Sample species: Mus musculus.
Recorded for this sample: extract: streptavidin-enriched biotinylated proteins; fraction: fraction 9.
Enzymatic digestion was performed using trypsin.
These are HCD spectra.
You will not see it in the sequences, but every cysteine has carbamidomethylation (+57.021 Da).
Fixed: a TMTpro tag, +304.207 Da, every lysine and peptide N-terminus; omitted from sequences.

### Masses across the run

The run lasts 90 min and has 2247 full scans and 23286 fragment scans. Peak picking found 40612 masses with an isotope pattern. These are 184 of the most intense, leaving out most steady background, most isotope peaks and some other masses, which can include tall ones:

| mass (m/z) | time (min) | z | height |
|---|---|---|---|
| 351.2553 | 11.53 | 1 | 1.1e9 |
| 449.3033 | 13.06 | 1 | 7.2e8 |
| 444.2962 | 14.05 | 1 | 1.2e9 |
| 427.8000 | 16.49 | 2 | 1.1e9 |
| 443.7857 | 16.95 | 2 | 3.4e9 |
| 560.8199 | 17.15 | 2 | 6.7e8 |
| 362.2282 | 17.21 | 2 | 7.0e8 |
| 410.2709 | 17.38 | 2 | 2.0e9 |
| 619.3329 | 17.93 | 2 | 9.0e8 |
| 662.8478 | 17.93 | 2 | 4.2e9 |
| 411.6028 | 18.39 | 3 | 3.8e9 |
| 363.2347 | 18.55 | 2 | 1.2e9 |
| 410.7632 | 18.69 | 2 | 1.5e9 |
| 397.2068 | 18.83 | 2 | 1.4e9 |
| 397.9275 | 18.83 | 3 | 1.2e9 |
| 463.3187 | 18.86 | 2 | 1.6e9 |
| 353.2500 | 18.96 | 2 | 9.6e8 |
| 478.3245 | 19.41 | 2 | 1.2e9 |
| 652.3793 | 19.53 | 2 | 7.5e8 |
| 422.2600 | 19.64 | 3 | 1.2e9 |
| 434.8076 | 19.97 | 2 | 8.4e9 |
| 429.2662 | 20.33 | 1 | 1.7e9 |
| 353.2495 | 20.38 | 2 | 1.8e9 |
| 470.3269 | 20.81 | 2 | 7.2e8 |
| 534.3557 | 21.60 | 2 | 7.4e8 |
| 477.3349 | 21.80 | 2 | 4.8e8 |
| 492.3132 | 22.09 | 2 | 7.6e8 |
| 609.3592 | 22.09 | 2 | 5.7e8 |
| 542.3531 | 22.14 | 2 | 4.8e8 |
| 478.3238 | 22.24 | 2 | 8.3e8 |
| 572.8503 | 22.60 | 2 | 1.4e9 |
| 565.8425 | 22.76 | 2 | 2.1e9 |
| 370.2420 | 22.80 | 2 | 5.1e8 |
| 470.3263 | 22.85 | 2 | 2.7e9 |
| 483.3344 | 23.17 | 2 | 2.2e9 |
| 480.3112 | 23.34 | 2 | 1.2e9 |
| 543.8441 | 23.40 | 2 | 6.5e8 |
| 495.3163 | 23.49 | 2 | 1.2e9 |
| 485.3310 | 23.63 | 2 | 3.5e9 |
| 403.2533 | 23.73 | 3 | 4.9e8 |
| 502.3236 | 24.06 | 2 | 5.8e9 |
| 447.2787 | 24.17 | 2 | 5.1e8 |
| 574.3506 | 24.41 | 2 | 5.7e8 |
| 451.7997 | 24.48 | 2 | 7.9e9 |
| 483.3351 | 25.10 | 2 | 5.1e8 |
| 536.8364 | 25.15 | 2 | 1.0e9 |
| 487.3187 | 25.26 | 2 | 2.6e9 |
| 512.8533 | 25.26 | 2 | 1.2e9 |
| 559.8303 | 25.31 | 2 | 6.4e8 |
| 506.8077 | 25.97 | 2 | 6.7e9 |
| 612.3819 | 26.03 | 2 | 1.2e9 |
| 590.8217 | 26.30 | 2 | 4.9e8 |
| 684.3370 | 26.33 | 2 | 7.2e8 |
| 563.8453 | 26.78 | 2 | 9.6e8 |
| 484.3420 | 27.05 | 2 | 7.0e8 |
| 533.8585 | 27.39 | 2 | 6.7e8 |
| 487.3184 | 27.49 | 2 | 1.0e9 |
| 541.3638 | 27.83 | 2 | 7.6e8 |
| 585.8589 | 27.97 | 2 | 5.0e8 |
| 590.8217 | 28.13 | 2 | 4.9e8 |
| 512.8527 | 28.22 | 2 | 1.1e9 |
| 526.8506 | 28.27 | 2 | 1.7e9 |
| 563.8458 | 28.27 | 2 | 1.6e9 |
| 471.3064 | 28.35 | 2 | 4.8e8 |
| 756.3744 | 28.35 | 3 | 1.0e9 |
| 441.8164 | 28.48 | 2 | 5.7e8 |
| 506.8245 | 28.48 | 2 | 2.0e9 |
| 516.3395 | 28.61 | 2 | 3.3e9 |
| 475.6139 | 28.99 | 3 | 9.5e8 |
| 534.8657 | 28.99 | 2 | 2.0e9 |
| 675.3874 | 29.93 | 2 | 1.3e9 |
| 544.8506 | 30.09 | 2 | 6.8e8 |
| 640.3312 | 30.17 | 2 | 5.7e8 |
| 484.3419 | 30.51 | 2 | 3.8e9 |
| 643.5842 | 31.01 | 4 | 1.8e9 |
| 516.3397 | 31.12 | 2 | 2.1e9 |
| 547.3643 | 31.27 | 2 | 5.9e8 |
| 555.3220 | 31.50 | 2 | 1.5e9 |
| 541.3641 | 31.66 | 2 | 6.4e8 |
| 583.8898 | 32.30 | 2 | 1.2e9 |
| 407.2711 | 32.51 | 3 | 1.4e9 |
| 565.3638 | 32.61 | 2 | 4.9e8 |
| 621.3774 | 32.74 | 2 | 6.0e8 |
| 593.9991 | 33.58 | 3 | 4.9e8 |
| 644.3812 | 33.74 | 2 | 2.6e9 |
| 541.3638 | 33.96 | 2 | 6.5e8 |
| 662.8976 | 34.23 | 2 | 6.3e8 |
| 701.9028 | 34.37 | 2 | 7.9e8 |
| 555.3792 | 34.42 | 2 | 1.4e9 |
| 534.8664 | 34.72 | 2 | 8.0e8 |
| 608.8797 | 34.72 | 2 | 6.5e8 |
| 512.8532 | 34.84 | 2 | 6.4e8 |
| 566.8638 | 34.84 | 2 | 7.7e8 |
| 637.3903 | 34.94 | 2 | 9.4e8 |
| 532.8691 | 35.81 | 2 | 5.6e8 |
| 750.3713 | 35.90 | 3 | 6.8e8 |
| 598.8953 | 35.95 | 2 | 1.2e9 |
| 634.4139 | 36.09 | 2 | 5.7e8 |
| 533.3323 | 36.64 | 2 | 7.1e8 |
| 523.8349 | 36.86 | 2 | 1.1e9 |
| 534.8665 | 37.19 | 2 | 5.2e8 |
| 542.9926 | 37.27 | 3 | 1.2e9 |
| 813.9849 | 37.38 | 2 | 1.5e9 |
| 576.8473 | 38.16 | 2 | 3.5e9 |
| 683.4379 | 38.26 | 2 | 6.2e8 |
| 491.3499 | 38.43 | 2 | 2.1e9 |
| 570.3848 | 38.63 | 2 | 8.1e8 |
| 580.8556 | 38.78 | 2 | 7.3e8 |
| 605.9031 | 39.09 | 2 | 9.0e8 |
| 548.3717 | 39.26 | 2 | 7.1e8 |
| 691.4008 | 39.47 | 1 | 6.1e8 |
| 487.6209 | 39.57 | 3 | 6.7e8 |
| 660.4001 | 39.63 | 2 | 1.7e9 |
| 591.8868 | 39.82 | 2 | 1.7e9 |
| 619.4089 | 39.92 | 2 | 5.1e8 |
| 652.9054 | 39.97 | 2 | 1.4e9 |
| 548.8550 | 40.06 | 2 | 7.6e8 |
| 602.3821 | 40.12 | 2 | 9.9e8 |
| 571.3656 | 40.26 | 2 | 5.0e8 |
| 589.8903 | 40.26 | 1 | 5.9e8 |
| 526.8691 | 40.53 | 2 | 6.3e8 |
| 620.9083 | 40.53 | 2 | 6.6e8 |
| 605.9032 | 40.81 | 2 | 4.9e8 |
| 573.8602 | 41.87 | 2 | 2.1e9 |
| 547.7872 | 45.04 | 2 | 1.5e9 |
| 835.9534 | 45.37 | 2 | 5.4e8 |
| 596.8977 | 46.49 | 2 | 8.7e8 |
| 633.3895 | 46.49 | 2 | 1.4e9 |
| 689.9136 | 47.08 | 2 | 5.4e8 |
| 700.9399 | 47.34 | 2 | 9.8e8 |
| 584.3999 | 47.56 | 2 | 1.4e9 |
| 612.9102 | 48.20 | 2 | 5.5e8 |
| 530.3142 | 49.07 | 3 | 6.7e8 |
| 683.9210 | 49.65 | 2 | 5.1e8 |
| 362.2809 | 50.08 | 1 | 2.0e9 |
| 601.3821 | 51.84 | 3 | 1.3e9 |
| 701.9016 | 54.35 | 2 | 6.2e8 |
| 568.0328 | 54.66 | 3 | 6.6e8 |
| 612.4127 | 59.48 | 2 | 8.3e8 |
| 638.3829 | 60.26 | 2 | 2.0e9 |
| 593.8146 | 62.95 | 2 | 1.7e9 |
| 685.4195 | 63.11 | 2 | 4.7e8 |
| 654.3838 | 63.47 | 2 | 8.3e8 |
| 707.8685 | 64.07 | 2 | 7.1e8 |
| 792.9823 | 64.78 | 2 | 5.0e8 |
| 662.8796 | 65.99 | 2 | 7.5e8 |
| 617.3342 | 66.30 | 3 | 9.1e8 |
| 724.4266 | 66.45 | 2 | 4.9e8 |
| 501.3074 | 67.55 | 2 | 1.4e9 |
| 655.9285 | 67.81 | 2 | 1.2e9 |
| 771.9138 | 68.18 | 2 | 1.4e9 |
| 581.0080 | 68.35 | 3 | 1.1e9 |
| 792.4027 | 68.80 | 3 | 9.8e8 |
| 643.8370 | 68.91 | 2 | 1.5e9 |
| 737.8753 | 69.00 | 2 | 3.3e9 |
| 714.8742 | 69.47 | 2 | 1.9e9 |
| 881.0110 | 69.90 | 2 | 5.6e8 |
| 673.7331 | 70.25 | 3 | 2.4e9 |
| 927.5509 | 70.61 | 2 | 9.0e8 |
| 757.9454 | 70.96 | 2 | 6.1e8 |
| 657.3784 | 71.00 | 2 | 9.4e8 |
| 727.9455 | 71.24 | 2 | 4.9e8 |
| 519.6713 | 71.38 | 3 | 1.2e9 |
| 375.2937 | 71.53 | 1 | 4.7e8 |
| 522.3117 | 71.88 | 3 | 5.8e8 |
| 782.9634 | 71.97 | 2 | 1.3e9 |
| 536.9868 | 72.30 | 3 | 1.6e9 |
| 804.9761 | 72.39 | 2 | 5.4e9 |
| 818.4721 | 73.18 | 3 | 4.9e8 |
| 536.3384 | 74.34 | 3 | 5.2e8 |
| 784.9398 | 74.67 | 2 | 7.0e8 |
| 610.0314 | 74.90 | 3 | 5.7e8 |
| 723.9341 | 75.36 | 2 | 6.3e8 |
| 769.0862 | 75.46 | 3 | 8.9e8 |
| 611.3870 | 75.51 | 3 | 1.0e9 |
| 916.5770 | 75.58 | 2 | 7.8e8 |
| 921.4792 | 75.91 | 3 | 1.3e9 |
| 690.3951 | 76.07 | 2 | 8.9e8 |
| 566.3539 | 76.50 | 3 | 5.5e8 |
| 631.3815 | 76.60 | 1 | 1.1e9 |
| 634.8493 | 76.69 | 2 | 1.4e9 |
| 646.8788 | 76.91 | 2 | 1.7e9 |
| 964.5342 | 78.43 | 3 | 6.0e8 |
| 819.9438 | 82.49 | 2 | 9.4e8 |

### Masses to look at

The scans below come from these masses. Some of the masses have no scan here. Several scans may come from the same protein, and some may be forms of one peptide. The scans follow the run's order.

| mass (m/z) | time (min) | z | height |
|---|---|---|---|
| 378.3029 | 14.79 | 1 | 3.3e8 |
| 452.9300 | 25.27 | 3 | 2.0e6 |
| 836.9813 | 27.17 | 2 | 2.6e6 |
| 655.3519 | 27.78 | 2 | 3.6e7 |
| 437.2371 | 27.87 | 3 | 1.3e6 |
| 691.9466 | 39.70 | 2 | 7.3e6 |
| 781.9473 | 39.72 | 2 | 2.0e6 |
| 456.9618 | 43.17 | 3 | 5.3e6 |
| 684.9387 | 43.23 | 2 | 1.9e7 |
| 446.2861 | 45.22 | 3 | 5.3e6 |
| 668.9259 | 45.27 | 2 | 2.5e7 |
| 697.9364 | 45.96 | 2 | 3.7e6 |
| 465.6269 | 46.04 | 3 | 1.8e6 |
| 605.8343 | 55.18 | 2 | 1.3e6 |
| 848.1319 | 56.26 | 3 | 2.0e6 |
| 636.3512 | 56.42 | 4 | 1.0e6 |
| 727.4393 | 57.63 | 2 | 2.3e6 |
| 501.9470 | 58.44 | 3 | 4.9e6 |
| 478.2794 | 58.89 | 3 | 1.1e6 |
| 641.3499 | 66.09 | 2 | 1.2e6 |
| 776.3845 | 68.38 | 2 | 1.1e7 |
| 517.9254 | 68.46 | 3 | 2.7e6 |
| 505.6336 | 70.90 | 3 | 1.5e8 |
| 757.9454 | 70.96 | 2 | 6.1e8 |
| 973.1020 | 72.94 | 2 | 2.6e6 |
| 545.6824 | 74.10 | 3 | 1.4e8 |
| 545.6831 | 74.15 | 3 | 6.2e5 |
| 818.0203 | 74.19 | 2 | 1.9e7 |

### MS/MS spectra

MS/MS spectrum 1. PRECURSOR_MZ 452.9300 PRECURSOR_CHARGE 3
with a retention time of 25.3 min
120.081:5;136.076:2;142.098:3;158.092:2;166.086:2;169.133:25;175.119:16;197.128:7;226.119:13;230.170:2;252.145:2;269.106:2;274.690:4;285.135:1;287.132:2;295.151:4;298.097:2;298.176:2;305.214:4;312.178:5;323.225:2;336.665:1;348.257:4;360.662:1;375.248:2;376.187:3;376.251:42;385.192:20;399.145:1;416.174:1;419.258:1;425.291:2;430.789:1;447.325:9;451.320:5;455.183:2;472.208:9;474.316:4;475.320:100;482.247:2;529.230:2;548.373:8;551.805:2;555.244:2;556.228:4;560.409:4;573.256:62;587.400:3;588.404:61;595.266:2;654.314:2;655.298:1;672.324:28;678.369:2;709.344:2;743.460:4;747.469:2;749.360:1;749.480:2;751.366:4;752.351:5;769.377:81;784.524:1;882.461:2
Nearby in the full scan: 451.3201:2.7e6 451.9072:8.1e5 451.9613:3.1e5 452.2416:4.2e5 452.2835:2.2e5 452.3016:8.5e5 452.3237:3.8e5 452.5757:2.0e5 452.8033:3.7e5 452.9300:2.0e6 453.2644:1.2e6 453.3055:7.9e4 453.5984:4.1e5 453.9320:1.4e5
Annotated peaks: y1 at 175.119, y2 at 312.178, y3 at 472.208, y4 at 573.256, y4^2 at 287.132, y5 at 672.324, y5^2 at 336.665, y6 at 769.377, y6^2 at 385.192, y7 at 882.461, b1 at 376.251, b2 at 475.320, b3 at 588.404, b5 at 784.524, y1-17 at 158.092, y2-17 at 295.151, y3-17 at 455.183, y4-18 at 555.244, y4-17 at 556.228, y5-18 at 654.314, y5-17 at 655.298, y6-18 at 751.366, y6-17 at 752.351, y6-18^2 at 376.187, a1 at 348.257, a2 at 447.325, a3 at 560.409, internal PV-28 at 169.133, internal PV at 197.128, internal CH at 298.097, internal PVT at 298.176, internal TCH at 399.145, internal PVTCH at 595.266, intact tag at 305.214
Likeliest peptide: AVLPVTCHR
Match confidence: 0.99
Source protein: Dedicator of cytokinesis protein 7 (Dock7, Q8R1A4)

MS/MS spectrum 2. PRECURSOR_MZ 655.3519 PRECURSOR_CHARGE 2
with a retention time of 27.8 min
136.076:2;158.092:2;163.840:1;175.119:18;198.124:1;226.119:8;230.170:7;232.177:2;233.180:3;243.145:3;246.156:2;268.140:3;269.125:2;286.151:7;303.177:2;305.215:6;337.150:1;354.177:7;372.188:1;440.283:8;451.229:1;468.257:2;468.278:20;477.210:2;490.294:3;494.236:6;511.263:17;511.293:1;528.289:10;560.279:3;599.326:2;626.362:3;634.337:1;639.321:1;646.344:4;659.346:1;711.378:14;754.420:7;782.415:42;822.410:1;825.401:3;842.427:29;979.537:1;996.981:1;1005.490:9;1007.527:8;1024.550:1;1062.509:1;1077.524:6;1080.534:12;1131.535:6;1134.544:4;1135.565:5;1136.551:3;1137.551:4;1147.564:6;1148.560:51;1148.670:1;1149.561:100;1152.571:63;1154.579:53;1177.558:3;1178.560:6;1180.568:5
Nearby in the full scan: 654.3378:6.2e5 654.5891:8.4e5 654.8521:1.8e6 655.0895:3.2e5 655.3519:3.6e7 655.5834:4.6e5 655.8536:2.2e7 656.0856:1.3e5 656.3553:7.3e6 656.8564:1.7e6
Annotated peaks: y1 at 175.119, y2 at 303.177, y4 at 528.289, y5 at 599.326, y7 at 842.427, b1 at 468.278, b3 at 711.378, b4 at 782.415, b6 at 1007.527, y1-17 at 158.092, y2-17 at 286.151, y4-17 at 511.263, y6-17 at 639.321, y7-17 at 825.401, a1 at 440.283, a2 at 626.362, a4 at 754.420, a6 at 979.537, p-18^2 at 646.344, internal GAP at 226.119, internal PQQ at 354.177, immonium Y at 136.076, intact tag at 305.215
Likeliest peptide: YWGAPQQR
Match confidence: 0.98
Source protein: Peroxisomal membrane protein PEX16 (Pex16, Q91XC9)

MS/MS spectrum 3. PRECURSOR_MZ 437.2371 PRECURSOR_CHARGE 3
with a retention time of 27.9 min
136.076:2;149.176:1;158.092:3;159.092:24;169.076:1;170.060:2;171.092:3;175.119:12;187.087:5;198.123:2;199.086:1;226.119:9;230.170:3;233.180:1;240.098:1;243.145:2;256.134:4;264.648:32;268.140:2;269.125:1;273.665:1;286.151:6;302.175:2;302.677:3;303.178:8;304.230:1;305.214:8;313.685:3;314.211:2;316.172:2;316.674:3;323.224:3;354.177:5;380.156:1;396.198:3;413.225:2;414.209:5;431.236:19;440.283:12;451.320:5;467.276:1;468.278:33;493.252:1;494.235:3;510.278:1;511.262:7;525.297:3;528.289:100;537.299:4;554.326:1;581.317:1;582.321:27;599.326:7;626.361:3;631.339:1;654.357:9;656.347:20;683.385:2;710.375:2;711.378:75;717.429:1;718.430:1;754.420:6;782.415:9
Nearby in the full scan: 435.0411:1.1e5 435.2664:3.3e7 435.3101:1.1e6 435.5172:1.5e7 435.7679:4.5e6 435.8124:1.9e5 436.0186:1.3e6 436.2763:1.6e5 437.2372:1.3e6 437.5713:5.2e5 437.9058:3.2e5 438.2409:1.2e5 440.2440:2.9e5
The same neutral mass as scan 2, in a different charge state and at about the same time. Recurring here: scan 2's b1, b3, b4, y1, y2, y4 and y5.
Annotated peaks: y1 at 175.119, y2 at 303.178, y3 at 431.236, y4 at 528.289, y4^2 at 264.648, y5 at 599.326, y6 at 656.347, b1 at 468.278, b2 at 654.357, b3 at 711.378, b4 at 782.415, y1-17 at 158.092, y2-17 at 286.151, y3-18 at 413.225, y3-17 at 414.209, y4-18 at 510.278, y4-17 at 511.262, y4-17^2 at 256.134, a1 at 440.283, a2 at 626.361, a3 at 683.385, a4 at 754.420, internal PQ-28 at 198.123, internal PQ at 226.119, internal PQQ at 354.177, immonium Y at 136.076, immonium W at 159.092, intact tag at 305.214
Likeliest peptide: YWGAPQQR
Match confidence: 0.99
Source protein: Peroxisomal membrane protein PEX16 (Pex16, Q91XC9)

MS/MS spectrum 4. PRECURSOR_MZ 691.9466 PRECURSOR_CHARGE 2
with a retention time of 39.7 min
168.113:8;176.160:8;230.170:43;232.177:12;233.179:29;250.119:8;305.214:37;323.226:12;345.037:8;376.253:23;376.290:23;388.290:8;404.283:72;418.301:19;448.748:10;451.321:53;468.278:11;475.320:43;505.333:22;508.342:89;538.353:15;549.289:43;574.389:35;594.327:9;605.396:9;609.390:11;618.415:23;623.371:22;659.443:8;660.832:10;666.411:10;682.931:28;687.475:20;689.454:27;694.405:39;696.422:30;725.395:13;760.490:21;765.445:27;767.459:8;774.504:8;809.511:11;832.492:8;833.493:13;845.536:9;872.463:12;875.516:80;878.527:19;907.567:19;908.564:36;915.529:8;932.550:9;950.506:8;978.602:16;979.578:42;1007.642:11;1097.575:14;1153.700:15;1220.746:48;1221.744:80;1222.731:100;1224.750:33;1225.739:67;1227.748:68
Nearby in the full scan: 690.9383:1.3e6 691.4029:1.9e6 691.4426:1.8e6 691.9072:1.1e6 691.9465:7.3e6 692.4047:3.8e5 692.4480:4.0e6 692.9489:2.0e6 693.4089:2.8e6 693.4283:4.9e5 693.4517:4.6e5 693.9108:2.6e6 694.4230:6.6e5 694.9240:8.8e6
Annotated peaks: y1 at 451.321, y3 at 609.390, y4 at 696.422, y5 at 809.511, y7 at 1007.642, b1 at 376.253, b2 at 475.320, b3 at 574.389, b4 at 687.475, b5 at 774.504, y2-17 at 505.333, intact tag at 305.214
Likeliest peptide: AVVISSAK
Match confidence: 0.98
Source protein: Diacylglycerol kinase eta (Dgkh, D3YXJ0)

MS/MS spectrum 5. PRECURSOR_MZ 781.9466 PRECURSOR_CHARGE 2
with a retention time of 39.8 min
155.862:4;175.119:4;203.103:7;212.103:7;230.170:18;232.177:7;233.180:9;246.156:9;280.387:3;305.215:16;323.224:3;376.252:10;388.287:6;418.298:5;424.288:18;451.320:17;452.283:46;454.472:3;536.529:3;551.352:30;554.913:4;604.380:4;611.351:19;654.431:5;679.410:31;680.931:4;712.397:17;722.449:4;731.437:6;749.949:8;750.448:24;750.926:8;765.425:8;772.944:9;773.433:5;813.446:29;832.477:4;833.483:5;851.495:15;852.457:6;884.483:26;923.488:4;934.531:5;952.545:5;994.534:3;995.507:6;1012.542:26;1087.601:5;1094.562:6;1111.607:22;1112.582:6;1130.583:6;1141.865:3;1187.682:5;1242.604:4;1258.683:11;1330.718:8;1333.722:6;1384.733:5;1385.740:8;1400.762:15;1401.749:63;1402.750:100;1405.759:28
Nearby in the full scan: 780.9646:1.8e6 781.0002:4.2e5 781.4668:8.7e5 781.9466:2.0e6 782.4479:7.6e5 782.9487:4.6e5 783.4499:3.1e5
Annotated peaks: y1 at 451.320, y2 at 611.351, y3 at 712.397, y4 at 813.446, y5 at 884.483, y6 at 1012.542, y7 at 1111.607, b1 at 452.283, b2 at 551.352, b3 at 679.410, b4 at 750.448, b5 at 851.495, b6 at 952.545, b7 at 1112.582, y6-18 at 994.534, y6-17 at 995.507, b5-18 at 833.483, b6-18 at 934.531, b7-18 at 1094.562, a1 at 424.288, a4 at 722.449, p-18^2 at 772.944, p-17^2 at 773.433, internal TT at 203.103, intact tag at 305.215
Likeliest peptide: FVQATTCK
Match confidence: 0.99
Source protein: [F-actin]-monooxygenase MICAL3 (Mical3, Q8CJ19) (or a close relative)

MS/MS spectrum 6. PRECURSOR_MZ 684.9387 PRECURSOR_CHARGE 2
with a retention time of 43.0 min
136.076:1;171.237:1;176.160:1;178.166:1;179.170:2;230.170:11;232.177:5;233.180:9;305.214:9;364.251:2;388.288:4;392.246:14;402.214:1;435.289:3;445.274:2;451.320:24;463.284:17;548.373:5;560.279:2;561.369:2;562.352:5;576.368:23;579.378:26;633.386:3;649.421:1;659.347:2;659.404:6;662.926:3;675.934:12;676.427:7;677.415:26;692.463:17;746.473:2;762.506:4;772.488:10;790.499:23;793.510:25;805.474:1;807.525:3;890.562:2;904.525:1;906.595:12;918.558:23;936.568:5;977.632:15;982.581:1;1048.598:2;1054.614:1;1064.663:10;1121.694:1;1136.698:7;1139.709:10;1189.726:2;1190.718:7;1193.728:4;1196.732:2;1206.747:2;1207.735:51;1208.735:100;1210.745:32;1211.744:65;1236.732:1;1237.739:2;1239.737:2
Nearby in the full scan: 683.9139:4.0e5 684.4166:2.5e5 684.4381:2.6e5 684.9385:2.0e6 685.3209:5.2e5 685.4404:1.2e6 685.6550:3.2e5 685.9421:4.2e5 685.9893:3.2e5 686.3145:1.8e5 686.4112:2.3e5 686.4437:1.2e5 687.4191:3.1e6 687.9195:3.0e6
Annotated peaks: y1 at 451.320, y2 at 579.378, y3 at 692.463, y4 at 793.510, y5 at 906.595, y6 at 977.632, b1 at 392.246, b2 at 463.284, b3 at 576.368, b4 at 677.415, b5 at 790.499, b6 at 918.558, y2-18 at 561.369, y2-17 at 562.352, b2-18 at 445.274, b4-18 at 659.404, b5-18 at 772.488, a1 at 364.251, a2 at 435.289, a3 at 548.373, a4 at 649.421, a5 at 762.506, a6 at 890.562, p-18^2 at 675.934, p-17^2 at 676.427, intact tag at 305.214
Likeliest peptide: SALTIQK
Match confidence: 0.99
Source protein: IQ calmodulin-binding motif-containing protein 1 (Iqcb1, Q8BP00)

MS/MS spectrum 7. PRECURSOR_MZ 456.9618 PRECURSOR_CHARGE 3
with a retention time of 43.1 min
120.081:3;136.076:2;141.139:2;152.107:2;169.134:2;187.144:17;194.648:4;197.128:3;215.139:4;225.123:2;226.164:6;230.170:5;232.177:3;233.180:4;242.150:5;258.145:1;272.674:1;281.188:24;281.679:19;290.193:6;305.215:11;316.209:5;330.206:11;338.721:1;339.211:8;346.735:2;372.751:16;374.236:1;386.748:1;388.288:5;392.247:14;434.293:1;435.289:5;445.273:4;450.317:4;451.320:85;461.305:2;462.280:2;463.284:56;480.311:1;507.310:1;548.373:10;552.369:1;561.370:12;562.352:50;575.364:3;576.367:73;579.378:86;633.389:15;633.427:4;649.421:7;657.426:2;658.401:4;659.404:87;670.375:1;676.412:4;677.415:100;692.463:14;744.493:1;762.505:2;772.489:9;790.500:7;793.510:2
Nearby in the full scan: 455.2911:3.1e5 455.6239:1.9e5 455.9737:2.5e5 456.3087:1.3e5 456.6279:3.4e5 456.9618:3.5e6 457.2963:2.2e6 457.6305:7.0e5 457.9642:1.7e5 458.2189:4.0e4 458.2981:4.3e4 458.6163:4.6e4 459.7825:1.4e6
The same neutral mass as scan 6, at another charge and at about the same time. Recurring here: that scan's b2, b3, b4, b5, y1, y2, y3 and y4.
Annotated peaks: y1 at 451.320, y1^2 at 226.164, y2 at 579.378, y2^2 at 290.193, y3 at 692.463, y3^2 at 346.735, y4 at 793.510, b1 at 392.247, b2 at 463.284, b3 at 576.367, b4 at 677.415, b5 at 790.500, y1-17 at 434.293, y2-18 at 561.370, y2-17 at 562.352, y2-17^2 at 281.679, y6-18^2 at 480.311, b2-18 at 445.273, b4-18 at 659.404, b5-18 at 772.489, a2 at 435.289, a3 at 548.373, a4 at 649.421, a5 at 762.505, internal LT-28 at 187.144, internal LT-18 at 197.128, internal LT at 215.139, internal IQ at 242.150, intact tag at 305.215
Likeliest peptide: SALTIQK
Match confidence: 0.95
Source protein: IQ calmodulin-binding motif-containing protein 1 (Iqcb1, Q8BP00)

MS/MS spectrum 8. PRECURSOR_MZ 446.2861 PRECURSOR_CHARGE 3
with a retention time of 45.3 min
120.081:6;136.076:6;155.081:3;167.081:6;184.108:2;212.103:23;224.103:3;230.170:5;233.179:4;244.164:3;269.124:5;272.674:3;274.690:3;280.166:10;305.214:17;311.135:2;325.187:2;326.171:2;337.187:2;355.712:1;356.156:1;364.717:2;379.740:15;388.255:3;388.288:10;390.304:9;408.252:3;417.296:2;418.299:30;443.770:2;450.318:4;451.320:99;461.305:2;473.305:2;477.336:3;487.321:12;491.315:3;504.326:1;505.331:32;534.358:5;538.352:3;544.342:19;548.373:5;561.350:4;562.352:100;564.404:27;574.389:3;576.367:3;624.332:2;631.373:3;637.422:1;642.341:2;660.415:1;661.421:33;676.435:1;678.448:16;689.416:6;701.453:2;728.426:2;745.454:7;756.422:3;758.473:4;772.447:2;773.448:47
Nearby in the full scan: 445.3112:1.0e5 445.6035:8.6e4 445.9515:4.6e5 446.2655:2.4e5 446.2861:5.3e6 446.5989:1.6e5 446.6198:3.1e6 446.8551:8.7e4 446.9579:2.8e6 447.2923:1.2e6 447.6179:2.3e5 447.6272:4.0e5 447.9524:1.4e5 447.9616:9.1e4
Annotated peaks: y1 at 451.320, y2 at 564.404, y3 at 678.448, y4^2 at 388.255, b1 at 418.299, b2 at 505.331, b3 at 562.352, b5 at 773.448, y3-17 at 661.421, y4-17 at 758.473, y4-17^2 at 379.740, y5-17^2 at 408.252, b2-18 at 487.321, b3-18 at 544.342, b5-17 at 756.422, a1 at 390.304, a2 at 477.336, a3 at 534.358, a5 at 745.454, internal GP at 155.081, internal PN-28 at 184.108, internal PN at 212.103, internal GPN at 269.124, internal PNL at 325.187, internal SGPN at 356.156, intact tag at 305.214
Likeliest peptide: LSGPNLK
Match confidence: 0.98
Source protein: AHNAK nucleoprotein (Ahnak, E9Q616)

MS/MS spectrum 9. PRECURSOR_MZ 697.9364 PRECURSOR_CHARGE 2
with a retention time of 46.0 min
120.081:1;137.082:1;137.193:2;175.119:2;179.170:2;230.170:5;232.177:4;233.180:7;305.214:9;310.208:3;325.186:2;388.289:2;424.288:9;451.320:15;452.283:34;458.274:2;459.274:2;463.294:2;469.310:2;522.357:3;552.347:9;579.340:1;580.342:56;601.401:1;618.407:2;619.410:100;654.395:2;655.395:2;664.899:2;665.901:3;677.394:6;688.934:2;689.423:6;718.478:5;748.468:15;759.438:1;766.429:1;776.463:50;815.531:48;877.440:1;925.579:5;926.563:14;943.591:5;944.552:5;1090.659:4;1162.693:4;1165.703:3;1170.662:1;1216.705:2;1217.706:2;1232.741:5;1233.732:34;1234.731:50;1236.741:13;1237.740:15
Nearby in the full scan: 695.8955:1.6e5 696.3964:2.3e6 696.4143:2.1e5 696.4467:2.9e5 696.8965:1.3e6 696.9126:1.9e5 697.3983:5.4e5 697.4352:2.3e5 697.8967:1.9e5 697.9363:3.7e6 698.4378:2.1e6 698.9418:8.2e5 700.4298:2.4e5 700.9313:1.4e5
Annotated peaks: y1 at 451.320, y2 at 522.357, y3 at 619.410, y4 at 718.478, y5 at 815.531, y6 at 943.591, b1 at 452.283, b2 at 580.342, b3 at 677.394, b4 at 776.463, b6 at 944.552, y3-18 at 601.401, y6-17 at 926.563, b4-17 at 759.438, a1 at 424.288, a2 at 552.347, a4 at 748.468, p-18^2 at 688.934, p-17^2 at 689.423, internal QPV at 325.186, immonium F at 120.081, intact tag at 305.214
Likeliest peptide: FQPVPAK
Match confidence: 0.99
Source protein: [F-actin]-monooxygenase MICAL3 (Mical3, Q8CJ19)

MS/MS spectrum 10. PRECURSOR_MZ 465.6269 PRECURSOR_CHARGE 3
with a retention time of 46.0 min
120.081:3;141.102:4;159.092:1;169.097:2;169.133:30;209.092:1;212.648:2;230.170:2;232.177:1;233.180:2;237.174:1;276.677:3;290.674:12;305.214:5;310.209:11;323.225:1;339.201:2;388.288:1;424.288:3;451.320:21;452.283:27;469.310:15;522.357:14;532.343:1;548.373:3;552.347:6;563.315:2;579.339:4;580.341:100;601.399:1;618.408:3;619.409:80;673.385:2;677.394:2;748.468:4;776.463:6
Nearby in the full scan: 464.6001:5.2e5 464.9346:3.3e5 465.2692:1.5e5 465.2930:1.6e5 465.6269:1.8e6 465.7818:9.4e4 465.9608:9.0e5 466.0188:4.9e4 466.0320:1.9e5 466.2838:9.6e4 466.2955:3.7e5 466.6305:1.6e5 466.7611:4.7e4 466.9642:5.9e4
The same neutral mass as scan 9, at another charge and at about the same time. The peaks in common include that scan's b1, b2, b3, b4, y1, y2 and y3.
Annotated peaks: y1 at 451.320, y2 at 522.357, y3 at 619.409, y3^2 at 310.209, b1 at 452.283, b2 at 580.341, b3 at 677.394, b4 at 776.463, y3-18 at 601.399, b2-17 at 563.315, a1 at 424.288, a2 at 552.347, a4 at 748.468, internal PA-28 at 141.102, internal PA at 169.097, immonium F at 120.081, intact tag at 305.214
Likeliest peptide: FQPVPAK
Match confidence: 0.98
Source protein: [F-actin]-monooxygenase MICAL3 (Mical3, Q8CJ19)

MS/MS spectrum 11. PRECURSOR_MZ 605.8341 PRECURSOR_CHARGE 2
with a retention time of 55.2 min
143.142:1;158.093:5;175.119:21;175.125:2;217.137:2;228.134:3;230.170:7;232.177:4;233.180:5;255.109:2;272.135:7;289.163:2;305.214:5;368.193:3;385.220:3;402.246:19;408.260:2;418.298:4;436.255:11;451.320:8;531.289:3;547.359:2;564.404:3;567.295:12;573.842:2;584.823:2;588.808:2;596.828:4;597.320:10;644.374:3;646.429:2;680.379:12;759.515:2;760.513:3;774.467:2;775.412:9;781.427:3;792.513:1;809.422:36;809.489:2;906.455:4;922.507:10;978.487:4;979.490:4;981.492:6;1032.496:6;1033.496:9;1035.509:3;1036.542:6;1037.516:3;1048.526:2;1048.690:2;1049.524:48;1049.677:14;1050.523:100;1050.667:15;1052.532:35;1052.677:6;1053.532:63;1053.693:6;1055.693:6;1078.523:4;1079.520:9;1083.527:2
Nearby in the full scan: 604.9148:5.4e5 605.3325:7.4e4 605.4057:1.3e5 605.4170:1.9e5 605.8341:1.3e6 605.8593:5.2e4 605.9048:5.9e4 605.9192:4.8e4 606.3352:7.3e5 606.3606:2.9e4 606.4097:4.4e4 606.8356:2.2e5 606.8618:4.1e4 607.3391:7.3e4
Annotated peaks: y1 at 175.119, y2 at 289.163, y3 at 402.246, y4 at 531.289, y5 at 644.374, y6 at 775.412, b1 at 436.255, b2 at 567.295, b3 at 680.379, b4 at 809.422, b5 at 922.507, b6 at 1036.542, y1-17 at 158.093, y2-17 at 272.135, y3-17 at 385.220, a1 at 408.260, a4 at 781.427, p-18^2 at 596.828, p-17^2 at 597.320, intact tag at 305.214
Likeliest peptide: MMLELNR
Match confidence: 0.99
Source protein: IQ calmodulin-binding motif-containing protein 1 (Iqcb1, Q8BP00)

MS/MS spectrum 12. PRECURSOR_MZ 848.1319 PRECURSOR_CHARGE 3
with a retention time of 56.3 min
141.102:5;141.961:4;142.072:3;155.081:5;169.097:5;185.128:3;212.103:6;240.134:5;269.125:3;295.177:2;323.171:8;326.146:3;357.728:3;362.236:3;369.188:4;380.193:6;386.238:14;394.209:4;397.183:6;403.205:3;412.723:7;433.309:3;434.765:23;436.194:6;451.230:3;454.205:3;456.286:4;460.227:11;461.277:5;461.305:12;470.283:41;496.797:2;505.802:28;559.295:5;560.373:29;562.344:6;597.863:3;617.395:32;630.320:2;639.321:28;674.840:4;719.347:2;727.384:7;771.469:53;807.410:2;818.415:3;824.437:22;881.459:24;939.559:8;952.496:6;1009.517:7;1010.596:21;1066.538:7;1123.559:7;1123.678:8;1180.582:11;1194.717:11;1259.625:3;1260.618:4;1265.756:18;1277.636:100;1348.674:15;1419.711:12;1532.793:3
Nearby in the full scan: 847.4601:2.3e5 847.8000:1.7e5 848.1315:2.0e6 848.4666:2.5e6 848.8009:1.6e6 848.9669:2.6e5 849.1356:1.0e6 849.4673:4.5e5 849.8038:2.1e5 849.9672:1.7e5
Annotated peaks: y5 at 403.205, y6 at 460.227, y7 at 559.295, y9 at 727.384, y10 at 824.437, y10^2 at 412.723, y11 at 881.459, y12 at 952.496, y13 at 1009.517, y14 at 1066.538, y15 at 1123.559, y16 at 1180.582, y17 at 1277.636, y17^2 at 639.321, y18 at 1348.674, y18^2 at 674.840, y19 at 1419.711, y20 at 1532.793, b1 at 362.236, b2 at 461.305, b3 at 560.373, b4 at 617.395, b6 at 771.469, b8 at 939.559, b9 at 1010.596, b10 at 1123.678, b11 at 1194.717, b12 at 1265.756, y10-17 at 807.410, y17-17 at 1260.618, a2 at 433.309, internal PA-28 at 141.102, internal GP at 155.081, internal PA at 169.097, internal AI at 185.128, internal GPG at 212.103, internal PAA at 240.134, internal PGGG at 269.125, internal PGPA at 323.171, internal PGGGG at 326.146, internal PGPAA at 394.209, internal PGGGGA at 397.183
Likeliest peptide: GVVGPGPAAIAAPGGGGAGPPAVGGGGGR
Match confidence: 0.99
Source protein: Oxysterol-binding protein 1 (Osbp, Q3B7Z2)

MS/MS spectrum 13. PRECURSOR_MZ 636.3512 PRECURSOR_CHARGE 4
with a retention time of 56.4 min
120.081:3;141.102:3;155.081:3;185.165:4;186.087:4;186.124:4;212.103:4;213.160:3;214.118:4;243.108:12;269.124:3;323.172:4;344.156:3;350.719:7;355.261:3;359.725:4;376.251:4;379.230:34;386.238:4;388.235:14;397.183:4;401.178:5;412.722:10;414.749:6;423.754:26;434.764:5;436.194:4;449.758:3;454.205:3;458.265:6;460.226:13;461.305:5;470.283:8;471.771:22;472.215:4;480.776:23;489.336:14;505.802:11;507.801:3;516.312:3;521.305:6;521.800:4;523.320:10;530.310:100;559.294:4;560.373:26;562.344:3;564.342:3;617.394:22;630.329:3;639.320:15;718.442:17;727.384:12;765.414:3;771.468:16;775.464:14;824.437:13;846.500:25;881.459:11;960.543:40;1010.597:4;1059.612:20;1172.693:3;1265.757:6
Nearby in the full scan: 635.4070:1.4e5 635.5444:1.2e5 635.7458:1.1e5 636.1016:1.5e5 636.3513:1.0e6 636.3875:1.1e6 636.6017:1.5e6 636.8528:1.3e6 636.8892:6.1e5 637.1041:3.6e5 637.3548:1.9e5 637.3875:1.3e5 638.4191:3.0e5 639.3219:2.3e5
The same neutral mass as scan 12, at another charge and at about the same time. Shared peaks include scan 12's b12, y6, y7, y9, y10, y10^2, y11 and y17^2.
Annotated peaks: y6 at 460.226, y7 at 559.294, y8 at 630.329, y9 at 727.384, y10 at 824.437, y10^2 at 412.722, y11 at 881.459, y17^2 at 639.320, b2 at 461.305, b3 at 560.373, b4 at 617.394, b6 at 771.468, b9 at 1010.597, b12 at 1265.757, internal GGA at 186.087, internal GPG at 212.103, internal VGG at 214.118, internal GGGA at 243.108, internal PGGG at 269.124, internal PGPA at 323.172, internal PGGGGA at 397.183
Likeliest peptide: GVVGPGPAAIAAPGGGGAGPPAVGGGGGR
Match confidence: 0.90
Source protein: Oxysterol-binding protein 1 (Osbp, Q3B7Z2)

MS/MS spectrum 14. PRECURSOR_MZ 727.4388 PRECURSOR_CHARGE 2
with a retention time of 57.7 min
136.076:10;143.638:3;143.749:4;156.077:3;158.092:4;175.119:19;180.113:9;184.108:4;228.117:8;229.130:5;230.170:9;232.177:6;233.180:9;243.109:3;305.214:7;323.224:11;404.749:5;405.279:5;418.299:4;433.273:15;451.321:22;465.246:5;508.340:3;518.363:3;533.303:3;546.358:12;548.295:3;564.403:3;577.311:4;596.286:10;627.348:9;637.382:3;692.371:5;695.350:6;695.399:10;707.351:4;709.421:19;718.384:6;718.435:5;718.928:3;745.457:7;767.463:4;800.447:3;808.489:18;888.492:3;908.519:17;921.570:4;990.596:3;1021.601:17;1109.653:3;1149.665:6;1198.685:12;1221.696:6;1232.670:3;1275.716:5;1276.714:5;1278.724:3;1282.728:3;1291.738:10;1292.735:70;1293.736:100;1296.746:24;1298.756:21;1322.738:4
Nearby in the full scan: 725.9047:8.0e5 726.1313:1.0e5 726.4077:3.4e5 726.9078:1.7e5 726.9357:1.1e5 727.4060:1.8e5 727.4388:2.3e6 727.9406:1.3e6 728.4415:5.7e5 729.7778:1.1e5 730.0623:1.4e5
Annotated peaks: y1 at 175.119, y5 at 533.303, y7 at 745.457, y8 at 908.519, y9 at 1021.601, b1 at 433.273, b2 at 546.358, b3 at 709.421, b4 at 808.489, b5 at 921.570, b7 at 1109.653, y1-17 at 158.092, y2-17 at 229.130, b6-18 at 990.596, a1 at 405.279, a2 at 518.363, p-18^2 at 718.435, p-17^2 at 718.928, immonium Y at 136.076, intact tag at 305.214
Likeliest peptide: QIYVISTVAR
Match confidence: 0.99
Source protein: Superkiller complex protein 2 (Skic2, Q6NZR5)

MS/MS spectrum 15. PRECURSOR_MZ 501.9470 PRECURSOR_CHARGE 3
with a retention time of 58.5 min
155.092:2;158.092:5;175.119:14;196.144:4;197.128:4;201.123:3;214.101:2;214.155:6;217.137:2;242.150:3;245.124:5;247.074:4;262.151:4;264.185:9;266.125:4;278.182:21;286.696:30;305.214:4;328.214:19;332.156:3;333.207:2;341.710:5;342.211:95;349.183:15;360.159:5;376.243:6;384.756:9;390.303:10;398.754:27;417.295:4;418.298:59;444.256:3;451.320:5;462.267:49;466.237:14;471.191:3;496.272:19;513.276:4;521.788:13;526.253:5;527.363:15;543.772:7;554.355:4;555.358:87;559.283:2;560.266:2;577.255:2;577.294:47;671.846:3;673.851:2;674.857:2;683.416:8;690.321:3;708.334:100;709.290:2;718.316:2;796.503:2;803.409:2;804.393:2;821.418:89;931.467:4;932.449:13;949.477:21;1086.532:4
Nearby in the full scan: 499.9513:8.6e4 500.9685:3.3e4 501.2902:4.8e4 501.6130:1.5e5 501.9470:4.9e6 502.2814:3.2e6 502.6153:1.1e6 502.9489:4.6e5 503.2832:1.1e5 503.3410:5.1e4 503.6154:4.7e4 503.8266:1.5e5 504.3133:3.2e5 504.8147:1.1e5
Annotated peaks: y1 at 175.119, y2 at 262.151, y3 at 349.183, y4 at 462.267, y5 at 577.294, y6 at 708.334, y7 at 821.418, y8 at 949.477, y9 at 1086.532, y9^2 at 543.772, b1 at 418.298, b2 at 555.358, b2^2 at 278.182, b3 at 683.416, b3^2 at 342.211, b4 at 796.503, b4^2 at 398.754, b6^2 at 521.788, y1-17 at 158.092, y2-17 at 245.124, y3-17 at 332.156, y4-18 at 444.256, y5-18 at 559.283, y5-17 at 560.266, y6-18 at 690.321, y7-18 at 803.409, y7-17 at 804.393, y8-18 at 931.467, y8-17 at 932.449, y8-18^2 at 466.237, b3-18^2 at 333.207, b6-17^2 at 513.276, a1 at 390.303, a2 at 527.363, p-17^3 at 496.272, internal LS at 201.123, internal QL-28 at 214.155, internal QL at 242.150, internal MD at 247.074, internal HQ at 266.125, internal LMD at 360.159, intact tag at 305.214
Likeliest peptide: LHQLMDLSSR
Match confidence: 0.99
Source protein: Heat shock 70 kDa protein 12B (Hspa12b, Q9CZJ2)

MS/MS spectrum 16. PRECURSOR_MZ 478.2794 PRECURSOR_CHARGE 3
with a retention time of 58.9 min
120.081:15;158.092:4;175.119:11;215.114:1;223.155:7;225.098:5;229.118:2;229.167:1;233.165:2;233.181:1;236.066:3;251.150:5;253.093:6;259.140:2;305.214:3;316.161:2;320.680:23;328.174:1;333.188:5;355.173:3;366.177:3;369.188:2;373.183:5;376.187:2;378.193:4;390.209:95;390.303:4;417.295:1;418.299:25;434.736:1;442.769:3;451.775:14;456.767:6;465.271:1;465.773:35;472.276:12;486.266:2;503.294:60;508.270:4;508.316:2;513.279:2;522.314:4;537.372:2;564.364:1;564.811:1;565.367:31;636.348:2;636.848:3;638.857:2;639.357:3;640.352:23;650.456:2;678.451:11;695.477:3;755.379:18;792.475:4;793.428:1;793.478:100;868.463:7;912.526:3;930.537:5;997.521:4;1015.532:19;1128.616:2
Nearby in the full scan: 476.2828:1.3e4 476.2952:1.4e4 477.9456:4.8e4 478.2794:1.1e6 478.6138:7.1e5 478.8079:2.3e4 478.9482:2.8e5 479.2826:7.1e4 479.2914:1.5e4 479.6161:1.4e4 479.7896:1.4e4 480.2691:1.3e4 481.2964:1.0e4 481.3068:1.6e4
Annotated peaks: y1 at 175.119, y3 at 333.188, y4 at 390.209, y5 at 503.294, y6 at 640.352, y6^2 at 320.680, y7 at 755.379, y7^2 at 378.193, y8 at 868.463, y8^2 at 434.736, y9 at 1015.532, y9^2 at 508.270, b1 at 418.299, b2 at 565.367, b3 at 678.451, b4 at 793.478, b5 at 930.537, b5^2 at 465.773, b6^2 at 522.314, y1-17 at 158.092, y2-17 at 259.140, y3-17 at 316.161, y4-17 at 373.183, y5-17 at 486.266, y7-18^2 at 369.188, y9-18 at 997.521, b5-18 at 912.526, b5-18^2 at 456.767, a1 at 390.303, a2 at 537.372, a3 at 650.456, p-18^3 at 472.276, internal HI-28 at 223.155, internal DH-28 at 225.098, internal LD at 229.118, internal HI at 251.150, internal DH at 253.093, internal LDH at 366.177, internal FLD at 376.187, immonium F at 120.081, intact tag at 305.214
Likeliest peptide: IFLDHIGGTR
Match confidence: 0.99
Source protein: Protein yippee-like 5 (Ypel5, P62700)

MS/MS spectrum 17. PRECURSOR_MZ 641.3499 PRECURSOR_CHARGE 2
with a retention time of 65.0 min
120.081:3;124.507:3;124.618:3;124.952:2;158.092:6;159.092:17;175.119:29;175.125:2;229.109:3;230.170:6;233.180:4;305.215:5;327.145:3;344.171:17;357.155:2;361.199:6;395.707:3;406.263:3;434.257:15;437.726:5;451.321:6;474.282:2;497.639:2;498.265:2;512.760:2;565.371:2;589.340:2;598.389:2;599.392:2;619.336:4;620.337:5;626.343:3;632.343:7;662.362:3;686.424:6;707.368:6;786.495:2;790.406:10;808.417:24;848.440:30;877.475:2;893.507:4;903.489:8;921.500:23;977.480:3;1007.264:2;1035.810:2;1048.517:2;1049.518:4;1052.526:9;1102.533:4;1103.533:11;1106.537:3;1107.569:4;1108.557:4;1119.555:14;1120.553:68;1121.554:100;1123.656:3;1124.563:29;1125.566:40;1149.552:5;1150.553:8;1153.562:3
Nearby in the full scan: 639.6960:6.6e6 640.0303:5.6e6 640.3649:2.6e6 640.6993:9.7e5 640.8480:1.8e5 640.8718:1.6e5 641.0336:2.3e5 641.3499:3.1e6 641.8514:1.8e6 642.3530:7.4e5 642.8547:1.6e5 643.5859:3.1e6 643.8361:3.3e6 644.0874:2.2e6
Annotated peaks: y1 at 175.119, y2 at 361.199, y3 at 474.282, y5 at 662.362, y6 at 848.440, b1 at 434.257, b2 at 620.337, b3 at 707.368, b4 at 808.417, b5 at 921.500, y1-17 at 158.092, y2-17 at 344.171, b4-18 at 790.406, b5-18 at 903.489, a1 at 406.263, a5 at 893.507, p-18^2 at 632.343, immonium W at 159.092, intact tag at 305.215
Likeliest peptide: EWSTIWR
Match confidence: 0.99
Source protein: Dedicator of cytokinesis protein 1 (Dock1, Q8BUR4)

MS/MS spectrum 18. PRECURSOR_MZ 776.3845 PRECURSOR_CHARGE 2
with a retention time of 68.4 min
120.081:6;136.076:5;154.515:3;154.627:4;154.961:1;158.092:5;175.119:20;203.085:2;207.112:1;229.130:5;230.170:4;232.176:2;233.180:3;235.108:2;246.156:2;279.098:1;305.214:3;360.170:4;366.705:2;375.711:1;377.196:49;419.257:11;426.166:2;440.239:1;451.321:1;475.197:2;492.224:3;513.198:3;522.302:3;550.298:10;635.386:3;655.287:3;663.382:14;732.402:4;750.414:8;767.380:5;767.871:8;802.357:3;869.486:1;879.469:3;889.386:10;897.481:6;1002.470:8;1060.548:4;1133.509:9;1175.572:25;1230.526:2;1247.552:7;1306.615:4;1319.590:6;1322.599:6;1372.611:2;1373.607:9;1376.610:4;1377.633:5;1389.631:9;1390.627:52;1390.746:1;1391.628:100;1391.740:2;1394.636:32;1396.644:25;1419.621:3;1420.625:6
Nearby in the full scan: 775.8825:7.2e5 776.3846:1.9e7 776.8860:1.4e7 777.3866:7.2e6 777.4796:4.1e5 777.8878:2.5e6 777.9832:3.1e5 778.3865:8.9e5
Annotated peaks: y1 at 175.119, y2 at 246.156, y3 at 377.196, y4 at 492.224, y5 at 655.287, y6 at 802.357, y7 at 889.386, y8 at 1002.470, y9 at 1133.509, b1 at 419.257, b2 at 550.298, b3 at 663.382, b4 at 750.414, b5 at 897.481, b6 at 1060.548, b7 at 1175.572, b8 at 1306.615, y1-17 at 158.092, y2-17 at 229.130, y3-17 at 360.170, y4-17 at 475.197, b4-18 at 732.402, b5-18 at 879.469, a2 at 522.302, a3 at 635.386, a5 at 869.486, p-18^2 at 767.380, p-17^2 at 767.871, internal MA at 203.085, internal SF-28 at 207.112, internal SF at 235.108, internal YD at 279.098, internal FYD at 426.166, internal SFYD at 513.198, immonium F at 120.081, immonium Y at 136.076, intact tag at 305.214
Likeliest peptide: NMISFYDMAR
Match confidence: 0.99
Source protein: V-type proton ATPase catalytic subunit A (Atp6v1a, P50516)

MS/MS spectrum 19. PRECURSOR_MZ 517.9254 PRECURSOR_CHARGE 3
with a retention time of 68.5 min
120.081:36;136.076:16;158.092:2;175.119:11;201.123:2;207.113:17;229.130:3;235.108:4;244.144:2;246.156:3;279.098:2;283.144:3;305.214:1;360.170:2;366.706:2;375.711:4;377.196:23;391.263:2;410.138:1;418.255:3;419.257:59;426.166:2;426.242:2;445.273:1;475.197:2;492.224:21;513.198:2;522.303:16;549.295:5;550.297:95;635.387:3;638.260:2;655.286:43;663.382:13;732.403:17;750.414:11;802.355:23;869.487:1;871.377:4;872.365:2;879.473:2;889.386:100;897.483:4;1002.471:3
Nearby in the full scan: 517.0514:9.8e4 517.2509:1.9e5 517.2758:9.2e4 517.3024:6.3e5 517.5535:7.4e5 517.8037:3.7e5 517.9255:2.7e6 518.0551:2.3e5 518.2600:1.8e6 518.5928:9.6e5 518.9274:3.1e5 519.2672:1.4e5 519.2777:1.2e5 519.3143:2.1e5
The same neutral mass as scan 18, at another charge and at about the same time. Recurring here: that scan's y1, y2, y3, y4, y5, y6, y7 and y8.
Annotated peaks: y1 at 175.119, y2 at 246.156, y3 at 377.196, y4 at 492.224, y5 at 655.286, y6 at 802.355, y7 at 889.386, y8 at 1002.471, b1 at 419.257, b2 at 550.297, b3 at 663.382, b4 at 750.414, b5 at 897.483, y1-17 at 158.092, y2-17 at 229.130, y3-17 at 360.170, y4-17 at 475.197, y5-17 at 638.260, y7-18 at 871.377, y7-17 at 872.365, b4-18 at 732.403, b5-18 at 879.473, a1 at 391.263, a2 at 522.303, a3 at 635.387, a5 at 869.487, internal IS at 201.123, internal SF-28 at 207.113, internal SF at 235.108, internal YD at 279.098, internal YDM at 410.138, internal FYD at 426.166, internal SFYD at 513.198, immonium F at 120.081, immonium Y at 136.076, intact tag at 305.214
Likeliest peptide: NMISFYDMAR
Match confidence: 0.99
Source protein: V-type proton ATPase catalytic subunit A (Atp6v1a, P50516)

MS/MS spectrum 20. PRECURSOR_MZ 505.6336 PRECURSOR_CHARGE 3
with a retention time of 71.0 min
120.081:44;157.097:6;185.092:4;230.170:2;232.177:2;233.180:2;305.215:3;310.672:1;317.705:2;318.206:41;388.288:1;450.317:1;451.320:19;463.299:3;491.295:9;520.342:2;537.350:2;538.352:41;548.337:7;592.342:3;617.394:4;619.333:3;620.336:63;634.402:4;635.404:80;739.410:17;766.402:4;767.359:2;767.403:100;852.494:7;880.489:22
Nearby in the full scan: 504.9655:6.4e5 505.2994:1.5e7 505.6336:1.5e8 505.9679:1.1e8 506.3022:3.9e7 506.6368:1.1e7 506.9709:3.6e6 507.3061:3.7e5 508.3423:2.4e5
Annotated peaks: y1 at 451.320, y2 at 538.352, y3 at 635.404, y3^2 at 318.206, b1 at 491.295, b2 at 620.336, b3 at 767.403, b4 at 880.489, y2-18 at 520.342, y3-18 at 617.394, a1 at 463.299, a2 at 592.342, a3 at 739.410, a4 at 852.494, internal PS-28 at 157.097, internal PS at 185.092, immonium F at 120.081, intact tag at 305.215
Likeliest peptide: WEFIPSK
Match confidence: 0.99
Source protein: V-type proton ATPase catalytic subunit A (Atp6v1a, P50516)

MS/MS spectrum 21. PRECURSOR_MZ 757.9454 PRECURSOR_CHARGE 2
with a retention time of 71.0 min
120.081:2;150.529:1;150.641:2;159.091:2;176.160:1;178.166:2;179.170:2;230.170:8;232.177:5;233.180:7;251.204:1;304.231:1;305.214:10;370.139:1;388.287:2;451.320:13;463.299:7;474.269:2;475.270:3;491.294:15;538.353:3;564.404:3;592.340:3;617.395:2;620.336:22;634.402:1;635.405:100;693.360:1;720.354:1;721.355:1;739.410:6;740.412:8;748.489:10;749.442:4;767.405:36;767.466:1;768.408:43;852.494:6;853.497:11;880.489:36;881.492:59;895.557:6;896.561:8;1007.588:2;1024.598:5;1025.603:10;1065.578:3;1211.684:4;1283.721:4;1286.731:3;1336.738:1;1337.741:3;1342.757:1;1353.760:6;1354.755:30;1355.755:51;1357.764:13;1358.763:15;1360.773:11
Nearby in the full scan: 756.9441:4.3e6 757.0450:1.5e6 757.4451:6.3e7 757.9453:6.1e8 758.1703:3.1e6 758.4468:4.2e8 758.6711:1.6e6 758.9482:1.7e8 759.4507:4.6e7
Same neutral mass as scan 20, in a different charge state and at about the same time. The peaks in common include scan 20's b1, b2, b3, b4, y1, y2 and y3.
Annotated peaks: y1 at 451.320, y2 at 538.353, y3 at 635.405, y4 at 748.489, y5 at 895.557, y6 at 1024.598, b1 at 491.294, b2 at 620.336, b3 at 767.405, b4 at 880.489, y3-18 at 617.395, a1 at 463.299, a2 at 592.340, a3 at 739.410, a4 at 852.494, immonium F at 120.081, immonium W at 159.091, intact tag at 305.214
Likeliest peptide: WEFIPSK
Match confidence: 0.99
Source protein: V-type proton ATPase catalytic subunit A (Atp6v1a, P50516)

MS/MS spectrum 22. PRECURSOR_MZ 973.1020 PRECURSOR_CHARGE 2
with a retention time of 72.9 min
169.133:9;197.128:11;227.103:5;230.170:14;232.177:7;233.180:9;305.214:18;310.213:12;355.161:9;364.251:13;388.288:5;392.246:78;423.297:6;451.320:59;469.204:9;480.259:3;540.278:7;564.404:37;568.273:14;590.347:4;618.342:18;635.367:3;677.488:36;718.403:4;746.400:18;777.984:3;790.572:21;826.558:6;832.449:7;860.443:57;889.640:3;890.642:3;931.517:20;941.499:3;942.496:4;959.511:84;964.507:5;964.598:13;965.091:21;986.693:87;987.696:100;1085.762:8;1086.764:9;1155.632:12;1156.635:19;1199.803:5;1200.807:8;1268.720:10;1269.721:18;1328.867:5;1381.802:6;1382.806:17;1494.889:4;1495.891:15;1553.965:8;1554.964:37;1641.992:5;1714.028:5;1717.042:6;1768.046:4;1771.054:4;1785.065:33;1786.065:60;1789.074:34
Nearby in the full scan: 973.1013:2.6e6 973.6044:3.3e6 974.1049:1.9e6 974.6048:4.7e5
Annotated peaks: y1 at 451.320, y2 at 564.404, y3 at 677.488, y4 at 790.572, y5 at 889.640, y6 at 986.693, y7 at 1085.762, y8 at 1199.803, y11 at 1553.965, b1 at 392.246, b3 at 618.342, b4 at 746.400, b5 at 860.443, b6 at 959.511, b8 at 1155.632, b9 at 1268.720, b10 at 1381.802, b11 at 1494.889, b6-18 at 941.499, a1 at 364.251, a3 at 590.347, a4 at 718.403, a5 at 832.449, a6 at 931.517, internal VP-28 at 169.133, internal VP at 197.128, internal PE at 227.103, internal PVI at 310.213, internal PEQ at 355.161, internal PVIL at 423.297, internal PEQN at 469.204, internal PEQNV at 568.273, intact tag at 305.214, y5 isotope at 890.642, y6 isotope at 987.696, y7 isotope at 1086.764
Likeliest peptide: SPEQNVPVILLK
Match confidence: 0.99
Source protein: IQ calmodulin-binding motif-containing protein 1 (Iqcb1, Q8BP00)

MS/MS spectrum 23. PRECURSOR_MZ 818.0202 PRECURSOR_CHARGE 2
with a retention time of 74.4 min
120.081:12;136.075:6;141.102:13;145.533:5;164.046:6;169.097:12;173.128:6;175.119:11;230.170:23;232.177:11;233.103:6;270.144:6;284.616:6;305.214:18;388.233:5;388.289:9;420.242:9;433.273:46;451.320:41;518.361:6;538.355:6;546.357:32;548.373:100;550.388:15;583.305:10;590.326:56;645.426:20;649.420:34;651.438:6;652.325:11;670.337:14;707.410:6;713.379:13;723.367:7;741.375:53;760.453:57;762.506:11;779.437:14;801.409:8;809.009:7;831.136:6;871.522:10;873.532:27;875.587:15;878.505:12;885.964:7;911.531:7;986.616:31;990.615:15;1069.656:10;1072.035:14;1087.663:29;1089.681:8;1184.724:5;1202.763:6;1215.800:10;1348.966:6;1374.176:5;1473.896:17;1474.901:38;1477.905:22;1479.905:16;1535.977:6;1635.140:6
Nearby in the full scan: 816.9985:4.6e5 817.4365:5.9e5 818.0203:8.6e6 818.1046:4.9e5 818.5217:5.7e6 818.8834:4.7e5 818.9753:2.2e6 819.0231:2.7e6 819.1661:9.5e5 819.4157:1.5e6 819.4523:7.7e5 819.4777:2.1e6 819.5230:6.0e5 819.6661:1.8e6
Annotated peaks: y1 at 451.320, y2 at 548.373, y3 at 649.420, y4 at 762.506, y5 at 875.587, y6 at 990.615, y7 at 1089.681, y8 at 1202.763, b1 at 433.273, b2 at 546.357, b3 at 645.426, b4 at 760.453, b5 at 873.532, b6 at 986.616, b7 at 1087.663, b8 at 1184.724, b7-18 at 1069.656, a2 at 518.361, p-18^2 at 809.009, intact tag at 305.214
Likeliest peptide: QLVDLLTPK
Match confidence: 0.99
Source protein: IQ calmodulin-binding motif-containing protein 1 (Iqcb1, Q8BP00)

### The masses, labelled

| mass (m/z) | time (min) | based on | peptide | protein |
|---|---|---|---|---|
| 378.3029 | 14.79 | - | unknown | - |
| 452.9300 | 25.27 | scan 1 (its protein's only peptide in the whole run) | AVLPVTCHR | Dock7 (rests on one peptide) |
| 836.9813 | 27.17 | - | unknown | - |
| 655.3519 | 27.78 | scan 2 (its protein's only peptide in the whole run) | YWGAPQQR | Pex16 (rests on one peptide) |
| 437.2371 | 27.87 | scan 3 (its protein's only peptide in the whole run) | YWGAPQQR | Pex16 (rests on one peptide) |
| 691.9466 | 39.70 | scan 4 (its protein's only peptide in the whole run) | AVVISSAK | Dgkh (rests on one peptide) |
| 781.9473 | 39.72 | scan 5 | FVQATTCK | Mical3 (or a close relative) |
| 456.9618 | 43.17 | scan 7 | SALTIQK | Iqcb1 |
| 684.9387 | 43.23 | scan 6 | SALTIQK | Iqcb1 |
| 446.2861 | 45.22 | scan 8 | LSGPNLK | Ahnak |
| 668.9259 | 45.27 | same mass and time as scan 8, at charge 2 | LSGPNLK | Ahnak |
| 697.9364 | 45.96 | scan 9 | FQPVPAK | Mical3 |
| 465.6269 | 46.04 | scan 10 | FQPVPAK | Mical3 |
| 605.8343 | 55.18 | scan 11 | MMLELNR | Iqcb1 |
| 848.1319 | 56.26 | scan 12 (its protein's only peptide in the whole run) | GVVGPGPAAIAAPGGGGAGPPAVGGGGGR | Osbp (rests on one peptide) |
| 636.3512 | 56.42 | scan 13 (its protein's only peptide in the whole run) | GVVGPGPAAIAAPGGGGAGPPAVGGGGGR | Osbp (rests on one peptide) |
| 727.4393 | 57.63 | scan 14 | QIYVISTVAR | Skic2 |
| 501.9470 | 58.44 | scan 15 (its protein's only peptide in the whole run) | LHQLMDLSSR | Hspa12b (rests on one peptide) |
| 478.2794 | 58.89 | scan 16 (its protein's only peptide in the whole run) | IFLDHIGGTR | Ypel5 (rests on one peptide) |
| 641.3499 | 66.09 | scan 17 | EWSTIWR | Dock1 |
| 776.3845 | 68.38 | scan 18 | NMISFYDMAR | Atp6v1a |
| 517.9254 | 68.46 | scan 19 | NMISFYDMAR | Atp6v1a |
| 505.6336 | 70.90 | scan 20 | WEFIPSK | Atp6v1a |
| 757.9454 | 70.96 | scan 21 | WEFIPSK | Atp6v1a |
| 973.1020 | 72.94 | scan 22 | SPEQNVPVILLK | Iqcb1 |
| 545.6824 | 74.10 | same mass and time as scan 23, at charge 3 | QLVDLLTPK | Iqcb1 |
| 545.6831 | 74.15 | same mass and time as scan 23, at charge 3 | QLVDLLTPK | Iqcb1 |
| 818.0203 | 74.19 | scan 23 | QLVDLLTPK | Iqcb1 |

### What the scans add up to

- Scans 5, 9 and 10: 2 peptides of [F-actin]-monooxygenase MICAL3 (Mical3, Q8CJ19). These scans cover residues 19-26 and 1280-1286 of its 1993 residues. 1 of the peptides could also come from a close relative.
- Scans 6, 7, 11, 22 and 23: 4 peptides of IQ calmodulin-binding motif-containing protein 1 (Iqcb1, Q8BP00). These scans cover residues 20-31, 276-284, 335-341 and 390-396 of its 598 residues.
- Scans 18, 19, 20 and 21: 2 peptides of V-type proton ATPase catalytic subunit A (Atp6v1a, P50516). These scans cover residues 133-139 and 543-552 of its 617 residues.